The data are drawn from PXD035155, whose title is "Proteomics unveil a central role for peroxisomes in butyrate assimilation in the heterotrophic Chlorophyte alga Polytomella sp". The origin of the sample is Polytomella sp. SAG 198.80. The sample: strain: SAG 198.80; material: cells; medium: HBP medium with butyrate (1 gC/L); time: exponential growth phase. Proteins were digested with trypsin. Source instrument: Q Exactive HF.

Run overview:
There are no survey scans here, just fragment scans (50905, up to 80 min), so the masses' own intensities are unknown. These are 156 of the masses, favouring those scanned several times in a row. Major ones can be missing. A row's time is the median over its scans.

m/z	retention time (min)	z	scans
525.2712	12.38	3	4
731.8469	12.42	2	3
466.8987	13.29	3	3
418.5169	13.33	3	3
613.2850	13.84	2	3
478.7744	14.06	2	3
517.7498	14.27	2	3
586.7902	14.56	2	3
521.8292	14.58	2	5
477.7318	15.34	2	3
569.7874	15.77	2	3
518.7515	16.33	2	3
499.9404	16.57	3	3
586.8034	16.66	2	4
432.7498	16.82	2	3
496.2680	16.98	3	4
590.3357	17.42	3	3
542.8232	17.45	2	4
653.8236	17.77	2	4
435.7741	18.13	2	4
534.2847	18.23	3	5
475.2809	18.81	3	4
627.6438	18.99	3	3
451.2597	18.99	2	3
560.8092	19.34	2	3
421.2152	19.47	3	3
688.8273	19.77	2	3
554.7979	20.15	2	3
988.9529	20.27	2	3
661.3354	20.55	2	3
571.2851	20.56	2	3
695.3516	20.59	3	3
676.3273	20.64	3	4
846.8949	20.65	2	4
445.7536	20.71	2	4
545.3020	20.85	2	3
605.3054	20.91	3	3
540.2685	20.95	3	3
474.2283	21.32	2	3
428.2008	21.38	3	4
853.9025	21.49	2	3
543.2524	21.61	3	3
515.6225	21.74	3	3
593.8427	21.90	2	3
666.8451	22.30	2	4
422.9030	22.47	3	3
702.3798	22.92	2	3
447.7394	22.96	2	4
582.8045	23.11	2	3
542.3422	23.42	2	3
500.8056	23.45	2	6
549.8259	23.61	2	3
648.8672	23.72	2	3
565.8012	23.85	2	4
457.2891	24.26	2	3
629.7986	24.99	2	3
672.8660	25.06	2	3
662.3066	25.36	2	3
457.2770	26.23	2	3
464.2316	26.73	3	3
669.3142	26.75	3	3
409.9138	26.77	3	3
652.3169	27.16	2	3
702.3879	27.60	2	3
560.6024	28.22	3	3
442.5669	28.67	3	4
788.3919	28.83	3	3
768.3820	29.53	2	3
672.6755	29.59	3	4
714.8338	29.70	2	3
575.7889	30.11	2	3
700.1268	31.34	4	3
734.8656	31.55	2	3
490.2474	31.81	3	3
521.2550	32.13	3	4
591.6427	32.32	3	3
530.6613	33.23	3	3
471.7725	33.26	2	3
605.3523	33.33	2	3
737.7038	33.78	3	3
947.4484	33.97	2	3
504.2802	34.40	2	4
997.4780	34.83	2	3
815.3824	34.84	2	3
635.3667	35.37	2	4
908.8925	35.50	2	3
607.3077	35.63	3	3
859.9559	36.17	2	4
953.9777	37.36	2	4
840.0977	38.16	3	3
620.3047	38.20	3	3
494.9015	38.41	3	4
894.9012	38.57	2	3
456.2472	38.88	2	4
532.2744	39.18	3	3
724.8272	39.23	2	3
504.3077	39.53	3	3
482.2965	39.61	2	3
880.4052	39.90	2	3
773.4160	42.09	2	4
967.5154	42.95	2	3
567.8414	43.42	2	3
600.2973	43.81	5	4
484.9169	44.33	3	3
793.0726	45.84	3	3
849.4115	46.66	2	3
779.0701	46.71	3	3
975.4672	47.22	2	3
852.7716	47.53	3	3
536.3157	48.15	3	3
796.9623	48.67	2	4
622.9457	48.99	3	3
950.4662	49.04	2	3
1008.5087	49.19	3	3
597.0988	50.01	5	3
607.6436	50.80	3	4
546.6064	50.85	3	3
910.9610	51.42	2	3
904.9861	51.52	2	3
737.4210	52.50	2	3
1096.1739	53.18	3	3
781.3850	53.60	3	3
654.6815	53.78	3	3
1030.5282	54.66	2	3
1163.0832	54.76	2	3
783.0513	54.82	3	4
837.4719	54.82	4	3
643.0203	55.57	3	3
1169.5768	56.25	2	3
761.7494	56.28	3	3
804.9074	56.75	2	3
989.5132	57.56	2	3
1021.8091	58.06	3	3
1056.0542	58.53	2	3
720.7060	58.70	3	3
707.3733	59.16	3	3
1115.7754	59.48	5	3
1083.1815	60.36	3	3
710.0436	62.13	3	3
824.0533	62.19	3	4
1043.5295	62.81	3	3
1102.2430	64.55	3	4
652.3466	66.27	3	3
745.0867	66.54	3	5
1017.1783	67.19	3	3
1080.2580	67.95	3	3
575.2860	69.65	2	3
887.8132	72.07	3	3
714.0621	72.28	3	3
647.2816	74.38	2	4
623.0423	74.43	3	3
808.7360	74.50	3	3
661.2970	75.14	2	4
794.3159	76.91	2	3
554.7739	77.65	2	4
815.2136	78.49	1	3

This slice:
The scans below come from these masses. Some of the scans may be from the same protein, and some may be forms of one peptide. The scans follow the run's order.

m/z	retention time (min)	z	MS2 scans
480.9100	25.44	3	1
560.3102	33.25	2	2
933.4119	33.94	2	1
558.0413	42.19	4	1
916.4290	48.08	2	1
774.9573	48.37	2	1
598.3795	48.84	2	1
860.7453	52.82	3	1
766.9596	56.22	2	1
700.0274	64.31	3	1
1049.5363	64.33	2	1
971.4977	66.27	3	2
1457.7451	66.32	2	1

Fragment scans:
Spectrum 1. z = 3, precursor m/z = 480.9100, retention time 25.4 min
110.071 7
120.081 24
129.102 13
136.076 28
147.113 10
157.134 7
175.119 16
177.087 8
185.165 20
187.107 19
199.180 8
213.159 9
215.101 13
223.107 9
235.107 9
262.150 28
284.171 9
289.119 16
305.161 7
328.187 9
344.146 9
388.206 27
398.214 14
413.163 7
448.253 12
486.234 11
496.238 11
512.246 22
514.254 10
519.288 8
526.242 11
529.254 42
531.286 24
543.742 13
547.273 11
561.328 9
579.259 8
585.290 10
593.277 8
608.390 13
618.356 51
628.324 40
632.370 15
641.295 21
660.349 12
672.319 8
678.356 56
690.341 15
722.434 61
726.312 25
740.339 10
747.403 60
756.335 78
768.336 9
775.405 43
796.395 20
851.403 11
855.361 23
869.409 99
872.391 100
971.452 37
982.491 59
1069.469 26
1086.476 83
Candidate: AAIVDVDEVMNHK, 99%
Peak labels: 110.071: H immonium | 129.102: y1-H2O | 147.113: y1 | 284.171: y2 | 328.187: int IVD | 344.146: int VDE | 398.214: y3 | 486.234: y8 2+ | 529.254: y4 | 543.742: y9 2+ | 593.277: y10 2+ | 628.324: y5 | 740.339: y6-NH3 | 855.361: y7-NH3 | 872.391: y7 | 971.452: y8 | 1069.469: y9-NH3 | 1086.476: y9

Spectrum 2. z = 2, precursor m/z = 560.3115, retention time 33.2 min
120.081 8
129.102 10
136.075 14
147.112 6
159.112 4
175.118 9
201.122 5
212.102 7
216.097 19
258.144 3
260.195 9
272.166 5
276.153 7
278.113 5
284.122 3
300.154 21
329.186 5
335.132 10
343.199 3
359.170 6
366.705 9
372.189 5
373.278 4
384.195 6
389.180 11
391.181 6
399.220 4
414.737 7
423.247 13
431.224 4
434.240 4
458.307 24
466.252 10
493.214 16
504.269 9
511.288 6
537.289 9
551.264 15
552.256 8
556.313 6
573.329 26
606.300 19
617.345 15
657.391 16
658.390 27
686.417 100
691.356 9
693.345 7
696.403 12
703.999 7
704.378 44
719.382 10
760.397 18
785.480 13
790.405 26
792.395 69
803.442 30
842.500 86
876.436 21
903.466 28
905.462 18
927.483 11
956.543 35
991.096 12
Candidate: YNGVLDAVIR, 99%
Peak labels: 136.075: Y immonium | 175.118: y1 | 278.113: b2 | 300.154: int LDA | 335.132: b3 | 399.220: int VLDA | 458.307: y4 | 556.313: y5-NH3 | 573.329: y5 | 686.417: y6 | 785.480: y7 | 842.500: y8 | 927.483: b9-H2O | 956.543: y9

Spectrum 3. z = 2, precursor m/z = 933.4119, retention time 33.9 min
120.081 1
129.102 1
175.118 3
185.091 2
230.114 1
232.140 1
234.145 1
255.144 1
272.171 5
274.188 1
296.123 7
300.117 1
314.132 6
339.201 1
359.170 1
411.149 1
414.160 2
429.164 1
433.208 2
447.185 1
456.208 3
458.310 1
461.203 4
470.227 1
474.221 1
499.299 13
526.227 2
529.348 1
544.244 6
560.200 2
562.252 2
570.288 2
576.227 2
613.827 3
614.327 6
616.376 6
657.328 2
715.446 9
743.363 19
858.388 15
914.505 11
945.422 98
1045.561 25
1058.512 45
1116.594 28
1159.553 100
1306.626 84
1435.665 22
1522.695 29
Candidate: MDPSEFTISDEDNIPR, 99%
Peak labels: 120.081: F immonium | 175.118: y1 | 185.091: int PS | 255.144: y2-NH3 | 272.171: y2 | 296.123: int PSE-H2O | 300.117: int DPS | 314.132: int PSE | 461.203: int PSEF | 499.299: y4 | 560.200: b5 | 562.252: int PSEFT | 614.327: y5 | 743.363: y6 | 858.388: y7 | 945.422: y8 | 1058.512: y9 | 1159.553: y10 | 1306.626: y11 | 1435.665: y12 | 1522.695: y13

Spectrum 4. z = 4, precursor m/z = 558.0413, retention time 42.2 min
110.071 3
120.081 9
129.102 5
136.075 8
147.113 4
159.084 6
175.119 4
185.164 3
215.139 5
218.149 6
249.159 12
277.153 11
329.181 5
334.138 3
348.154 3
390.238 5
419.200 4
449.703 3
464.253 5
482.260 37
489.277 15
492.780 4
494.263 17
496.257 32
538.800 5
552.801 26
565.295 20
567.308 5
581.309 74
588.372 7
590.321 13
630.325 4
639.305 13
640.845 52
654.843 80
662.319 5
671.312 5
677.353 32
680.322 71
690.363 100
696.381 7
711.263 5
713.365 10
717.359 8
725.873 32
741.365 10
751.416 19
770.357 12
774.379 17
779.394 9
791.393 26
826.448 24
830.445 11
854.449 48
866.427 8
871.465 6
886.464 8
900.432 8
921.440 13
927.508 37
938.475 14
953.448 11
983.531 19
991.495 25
Candidate: FDRPPQLHLGFAAVDAFEAK, 99%
Peak labels: 110.071: H immonium | 120.081: F immonium | 129.102: y1-H2O | 147.113: y1 | 218.149: y2 | 329.181: y3-H2O | 334.138: int DAF | 348.154: int AFE | 419.200: b3 | 494.263: y4 | 496.257: b8 2+ | 552.801: b9 2+ | 565.295: y5 | 581.309: b10 2+ | 654.843: b11 2+ | 662.319: y6-H2O | 680.322: y6 | 690.363: b12 2+ | 717.359: b13-NH3 2+ | 725.873: b13 2+ | 741.365: b6 | 779.394: y7 | 826.448: a7 | 854.449: b7

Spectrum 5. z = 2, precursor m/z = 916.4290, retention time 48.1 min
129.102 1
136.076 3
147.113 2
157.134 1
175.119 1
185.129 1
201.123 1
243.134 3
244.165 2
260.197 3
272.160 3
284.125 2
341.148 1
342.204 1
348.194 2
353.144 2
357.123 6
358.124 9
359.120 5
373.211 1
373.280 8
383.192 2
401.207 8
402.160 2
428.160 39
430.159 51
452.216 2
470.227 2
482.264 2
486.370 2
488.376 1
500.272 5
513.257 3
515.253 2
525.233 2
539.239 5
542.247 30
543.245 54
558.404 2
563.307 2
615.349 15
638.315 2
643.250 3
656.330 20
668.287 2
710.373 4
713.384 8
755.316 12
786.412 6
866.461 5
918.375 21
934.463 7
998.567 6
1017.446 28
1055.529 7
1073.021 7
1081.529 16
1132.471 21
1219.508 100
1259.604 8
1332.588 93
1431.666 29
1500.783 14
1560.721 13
Candidate: SALEVISDVYSEC[Carbamidomethyl]GFR, 99%
Peak labels: 136.076: Y immonium | 157.134: int AL-CO | 175.119: y1 | 185.129: int AL | 201.123: int IS | 243.134: int LE | 244.165: a3 | 272.160: b3 | 342.204: int LEV | 373.211: a4 | 383.192: b4-H2O | 401.207: b4 | 482.264: b5-H2O | 500.272: b5 | 539.239: y4 | 668.287: y5 | 755.316: y6 | 918.375: y7 | 1017.446: y8 | 1132.471: y9 | 1219.508: y10 | 1332.588: y11 | 1431.666: y12 | 1560.721: y13

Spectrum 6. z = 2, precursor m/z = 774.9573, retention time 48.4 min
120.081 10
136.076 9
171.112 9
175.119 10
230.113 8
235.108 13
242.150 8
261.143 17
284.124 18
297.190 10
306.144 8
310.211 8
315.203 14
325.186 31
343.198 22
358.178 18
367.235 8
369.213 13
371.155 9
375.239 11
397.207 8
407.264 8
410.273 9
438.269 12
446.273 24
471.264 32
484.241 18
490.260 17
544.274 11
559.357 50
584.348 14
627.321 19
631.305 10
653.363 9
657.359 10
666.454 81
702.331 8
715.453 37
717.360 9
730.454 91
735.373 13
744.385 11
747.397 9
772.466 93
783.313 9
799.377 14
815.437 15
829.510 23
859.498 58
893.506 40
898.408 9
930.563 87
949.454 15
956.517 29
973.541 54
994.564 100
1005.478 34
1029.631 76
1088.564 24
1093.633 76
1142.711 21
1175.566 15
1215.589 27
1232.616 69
Candidate: LGATLVTYPM[Oxidation]LLIK, 99%
Peak labels: 136.076: Y immonium | 171.112: b2 | 230.113: int GAT | 242.150: b3 | 315.203: a4 | 325.186: b4-H2O | 343.198: b4 | 358.178: int PM[Oxidation]L | 438.269: b5-H2O | 471.264: int PM[Oxidation]LL | 584.348: int PM[Oxidation]LLI | 666.454: y6-CH4SO | 730.454: y6 | 930.563: y8-CH4SO | 994.564: y8 | 1029.631: y9-CH4SO | 1093.633: y9 | 1142.711: y10-CH4SO
Looks chimeric with: ISPDAIFLAC[Carbamidomethyl]GSDNSGGVLAVTR (3+), giving 175.119: y1 | 446.273: y4 | 484.241: b5 | 559.357: y5 | 772.466: y8 | 859.498: y9 | 973.541: y10 | 1088.564: y11 | 1232.616: y13

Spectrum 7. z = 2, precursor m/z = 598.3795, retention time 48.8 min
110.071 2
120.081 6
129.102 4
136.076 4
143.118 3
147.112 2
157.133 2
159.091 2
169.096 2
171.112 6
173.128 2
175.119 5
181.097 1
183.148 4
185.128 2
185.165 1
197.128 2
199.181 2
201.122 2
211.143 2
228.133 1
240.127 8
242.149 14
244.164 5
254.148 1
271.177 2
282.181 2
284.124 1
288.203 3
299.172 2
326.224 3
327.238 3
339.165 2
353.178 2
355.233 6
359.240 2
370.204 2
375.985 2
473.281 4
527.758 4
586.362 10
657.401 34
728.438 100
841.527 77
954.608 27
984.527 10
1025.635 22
Candidate: AVALIAAINAIR, 99%
Peak labels: 143.118: a2 | 157.133: int AL-CO | 171.112: b2 | 175.119: y1 | 185.128: int AL | 228.133: int IN | 242.149: b3 | 271.177: y2-NH3 | 288.203: y2 | 299.172: int AIN | 327.238: a4 | 355.233: b4 | 359.240: y3 | 370.204: int AAIN | 473.281: y4 | 586.362: y5 | 657.401: y6 | 728.438: y7 | 841.527: y8 | 954.608: y9 | 1025.635: y10

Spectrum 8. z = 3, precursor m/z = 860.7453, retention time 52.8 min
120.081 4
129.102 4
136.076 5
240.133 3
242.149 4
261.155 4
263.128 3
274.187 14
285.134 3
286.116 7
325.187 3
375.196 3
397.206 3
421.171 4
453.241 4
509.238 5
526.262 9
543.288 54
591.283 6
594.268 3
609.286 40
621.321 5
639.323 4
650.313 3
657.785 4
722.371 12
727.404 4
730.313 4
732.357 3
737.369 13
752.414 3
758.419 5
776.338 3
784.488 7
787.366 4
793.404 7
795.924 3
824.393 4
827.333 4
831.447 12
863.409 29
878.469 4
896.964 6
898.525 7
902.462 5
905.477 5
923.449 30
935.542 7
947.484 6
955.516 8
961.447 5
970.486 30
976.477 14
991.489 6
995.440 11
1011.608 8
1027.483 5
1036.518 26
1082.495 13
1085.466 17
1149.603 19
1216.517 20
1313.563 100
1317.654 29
Candidate: FHPLNQWLLFDSC[Carbamidomethyl]EALPDYSK, 99%
Peak labels: 120.081: F immonium | 129.102: y1-H2O | 136.076: Y immonium | 285.134: b2 | 325.187: int PLN | 397.206: y3 | 453.241: int PLNQ | 609.286: y5 | 639.323: int PLNQW | 722.371: y6 | 737.369: b6 | 793.404: y7 | 923.449: b7 | 1149.603: b9

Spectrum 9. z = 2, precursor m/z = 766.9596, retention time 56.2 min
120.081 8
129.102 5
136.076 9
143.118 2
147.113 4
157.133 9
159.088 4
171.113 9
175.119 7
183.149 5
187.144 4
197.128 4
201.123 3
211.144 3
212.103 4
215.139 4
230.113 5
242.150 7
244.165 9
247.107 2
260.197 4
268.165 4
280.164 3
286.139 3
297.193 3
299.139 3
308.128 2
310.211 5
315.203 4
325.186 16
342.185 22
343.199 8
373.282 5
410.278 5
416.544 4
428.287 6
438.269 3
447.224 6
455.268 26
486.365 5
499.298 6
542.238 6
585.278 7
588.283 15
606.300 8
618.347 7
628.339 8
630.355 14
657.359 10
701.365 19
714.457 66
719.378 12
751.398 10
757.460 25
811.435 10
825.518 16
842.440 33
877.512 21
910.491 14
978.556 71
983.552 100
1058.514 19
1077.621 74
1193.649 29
Compared with scan 6, the neutral mass is about 16.00 Da lighter. Recurring here: that scan's b2, b3 and b4. Moved by the same mass: that scan's y6 to 714.457.
Candidate: LGATLVTYPMLLIK, 99%
Peak labels: 129.102: y1-H2O | 136.076: Y immonium | 143.118: a2 | 147.113: y1 | 171.113: b2 | 212.103: int GAT-H2O | 230.113: int GAT | 242.150: b3 | 260.197: y2 | 315.203: a4 | 325.186: b4-H2O | 342.185: int PML | 343.199: b4 | 373.282: y3 | 438.269: b5-H2O | 455.268: int PMLL | 486.365: y4 | 714.457: y6 | 877.512: y7

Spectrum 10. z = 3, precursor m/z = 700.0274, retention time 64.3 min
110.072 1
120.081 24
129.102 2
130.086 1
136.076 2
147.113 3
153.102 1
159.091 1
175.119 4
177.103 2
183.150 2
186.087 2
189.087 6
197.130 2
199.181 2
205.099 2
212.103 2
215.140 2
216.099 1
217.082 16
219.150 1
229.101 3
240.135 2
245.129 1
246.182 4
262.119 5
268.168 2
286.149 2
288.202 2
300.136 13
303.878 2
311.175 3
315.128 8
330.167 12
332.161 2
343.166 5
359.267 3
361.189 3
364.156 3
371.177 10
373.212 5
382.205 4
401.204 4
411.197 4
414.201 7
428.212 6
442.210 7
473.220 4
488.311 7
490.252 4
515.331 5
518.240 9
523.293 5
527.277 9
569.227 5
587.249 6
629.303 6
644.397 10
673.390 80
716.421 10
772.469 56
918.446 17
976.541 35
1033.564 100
Candidate: SEIAPMAAFFGGFVGQEIVK, 99%
Peak labels: 120.081: F immonium | 129.102: y1-H2O | 130.086: y1-NH3 | 147.113: y1 | 177.103: int FG-CO | 186.087: int GQ | 189.087: a2 | 205.099: int FG | 217.082: b2 | 229.101: int PM | 246.182: y2 | 262.119: int FGG | 315.128: int GQE | 330.167: b3 | 359.267: y3 | 361.189: int GGFV | 371.177: int APMA | 373.212: a4 | 401.204: b4 | 414.201: int VGQE | 428.212: int GQEI | 488.311: y4 | 629.303: b6 | 673.390: y6 | 772.469: y7 | 918.446: b9 | 976.541: y9 | 1033.564: y10

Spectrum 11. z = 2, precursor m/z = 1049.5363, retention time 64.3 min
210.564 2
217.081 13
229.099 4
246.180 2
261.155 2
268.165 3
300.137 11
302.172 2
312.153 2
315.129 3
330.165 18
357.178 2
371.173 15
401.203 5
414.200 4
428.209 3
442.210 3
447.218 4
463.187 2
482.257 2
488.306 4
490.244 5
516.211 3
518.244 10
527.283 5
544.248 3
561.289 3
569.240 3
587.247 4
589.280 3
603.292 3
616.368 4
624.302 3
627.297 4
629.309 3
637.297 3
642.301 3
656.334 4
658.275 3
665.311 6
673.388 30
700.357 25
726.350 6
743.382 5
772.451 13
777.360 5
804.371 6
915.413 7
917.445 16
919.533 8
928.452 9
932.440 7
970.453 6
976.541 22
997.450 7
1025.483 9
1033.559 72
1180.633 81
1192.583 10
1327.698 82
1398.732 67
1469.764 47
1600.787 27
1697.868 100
Same neutral mass as scan 10, in a different charge state and at about the same time. The peaks in common include that scan's b3, b4, y2, y4, y6, y7, y9 and y10.
Candidate: SEIAPMAAFFGGFVGQEIVK, 99%
Peak labels: 217.081: b2 | 229.099: int PM | 246.180: y2 | 300.137: int APM | 302.172: a3 | 312.153: b3-H2O | 315.129: int GQE | 330.165: b3 | 371.173: int APMA | 401.203: b4 | 414.200: int VGQE | 488.306: y4 | 518.244: int PMAAF | 616.368: y5 | 665.311: int PMAAFF | 673.388: y6 | 772.451: y7 | 919.533: y8 | 976.541: y9 | 1033.559: y10 | 1180.633: y11 | 1327.698: y12 | 1398.732: y13 | 1469.764: y14 | 1697.868: y16

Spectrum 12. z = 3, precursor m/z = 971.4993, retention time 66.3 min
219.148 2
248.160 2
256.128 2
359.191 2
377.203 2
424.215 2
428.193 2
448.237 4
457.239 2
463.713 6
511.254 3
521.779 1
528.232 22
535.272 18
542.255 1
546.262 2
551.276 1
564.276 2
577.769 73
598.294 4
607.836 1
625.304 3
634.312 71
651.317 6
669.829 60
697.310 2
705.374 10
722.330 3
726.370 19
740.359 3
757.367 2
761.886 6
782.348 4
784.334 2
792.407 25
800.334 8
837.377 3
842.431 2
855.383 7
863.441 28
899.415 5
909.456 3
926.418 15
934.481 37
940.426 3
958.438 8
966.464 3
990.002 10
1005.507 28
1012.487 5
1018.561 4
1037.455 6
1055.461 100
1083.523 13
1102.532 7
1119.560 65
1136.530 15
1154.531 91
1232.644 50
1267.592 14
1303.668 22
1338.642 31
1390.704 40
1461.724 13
Candidate: SPAPASSADAAEVLALASALNAAASAVSAETK, 95%; alternatively PSAPASSADAAEVLALASALNAAASAVSAETK, 5%
Peak labels under the best match: 248.160: y2 | 256.128: b3 | 359.191: y3-H2O | 377.203: y3 | 424.215: b5 | 448.237: y4 | 511.254: b6 | 535.272: y5 | 551.276: y12-H2O 2+ | 651.317: b8-H2O | 705.374: y7 | 784.334: b9 | 792.407: y8 | 837.377: b10-H2O | 855.383: b10 | 863.441: y9 | 926.418: b11 | 934.481: y10 | 1005.507: y11 | 1037.455: b12-H2O | 1055.461: b12 | 1102.532: y12-NH3 | 1119.560: y12 | 1136.530: b13-H2O | 1154.531: b13 | 1232.644: y13 | 1267.592: b14 | 1303.668: y14 | 1338.642: b15 | 1390.704: y15

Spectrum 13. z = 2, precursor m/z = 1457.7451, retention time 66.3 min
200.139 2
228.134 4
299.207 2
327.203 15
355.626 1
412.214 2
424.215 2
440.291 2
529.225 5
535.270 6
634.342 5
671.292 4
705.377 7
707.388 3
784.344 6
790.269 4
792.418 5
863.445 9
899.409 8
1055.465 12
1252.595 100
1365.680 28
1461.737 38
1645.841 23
Candidate: SPAPASSADAAEVLALASALNAAASAVSAETK as its M+2 isotope, 90%
Peak labels: 228.134: a3 | 424.215: b5 | 529.225: int PASSAD | 535.270: y5 | 634.342: y6 | 705.377: y7 | 784.344: b9 | 792.418: y8 | 863.445: y9 | 1055.465: b12 | 1461.737: y16

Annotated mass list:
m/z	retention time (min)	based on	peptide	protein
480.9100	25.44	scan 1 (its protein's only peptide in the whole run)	AAIVDVDEVMNHK	Serine/threonine-protein phosphatase (A0A7S0V0D4) (rests on one peptide)
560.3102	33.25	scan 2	YNGVLDAVIR	Uncharacterized protein (A0A7S0UVS8)
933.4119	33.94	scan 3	MDPSEFTISDEDNIPR	Ubiquitin-like 1-activating enzyme E1A (A0A7S0VEH5)
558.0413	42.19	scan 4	FDRPPQLHLGFAAVDAFEAK	Ubiquitin-like 1-activating enzyme E1A (A0A7S0VEH5)
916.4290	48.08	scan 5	SALEVISDVYSEC[Carbamidomethyl]GFR	Uncharacterized protein (A0A7S0UVS8)
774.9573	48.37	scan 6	LGATLVTYPM[Oxidation]LLIK	Uncharacterized protein (A0A7S0UVS8)
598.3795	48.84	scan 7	AVALIAAINAIR	Uncharacterized protein (A0A7S0UVS8)
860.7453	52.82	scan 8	FHPLNQWLLFDSC[Carbamidomethyl]EALPDYSK	Ubiquitin-like 1-activating enzyme E1A (A0A7S0VEH5)
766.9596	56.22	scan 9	LGATLVTYPMLLIK	Uncharacterized protein (A0A7S0UVS8)
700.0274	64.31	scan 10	SEIAPMAAFFGGFVGQEIVK	Ubiquitin-like 1-activating enzyme E1A (A0A7S0VEH5)
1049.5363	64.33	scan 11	SEIAPMAAFFGGFVGQEIVK	Ubiquitin-like 1-activating enzyme E1A (A0A7S0VEH5)
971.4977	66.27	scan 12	SPAPASSADAAEVLALASALNAAASAVSAETK	Ubiquitin-like 1-activating enzyme E1A (A0A7S0VEH5)
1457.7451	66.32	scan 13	SPAPASSADAAEVLALASALNAAASAVSAETK as its M+2 isotope	Ubiquitin-like 1-activating enzyme E1A (A0A7S0VEH5)

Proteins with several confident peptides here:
- Scans 2, 5, 6, 7 and 9: 4 peptides of Uncharacterized protein (PPAR00522_LOCUS6959, A0A7S0UVS8, Polytomella parva). These scans cover residues 192-207, 268-281, 297-306 and 406-417 of its 418 residues.
- Scans 3, 4, 8, 10, 11, 12 and 13: 5 peptides of Ubiquitin-like 1-activating enzyme E1A (PPAR00522_LOCUS17357, A0A7S0VEH5, Polytomella parva). These scans cover residues 318-337, 341-372, 390-409 and 415-451 of its 510 residues.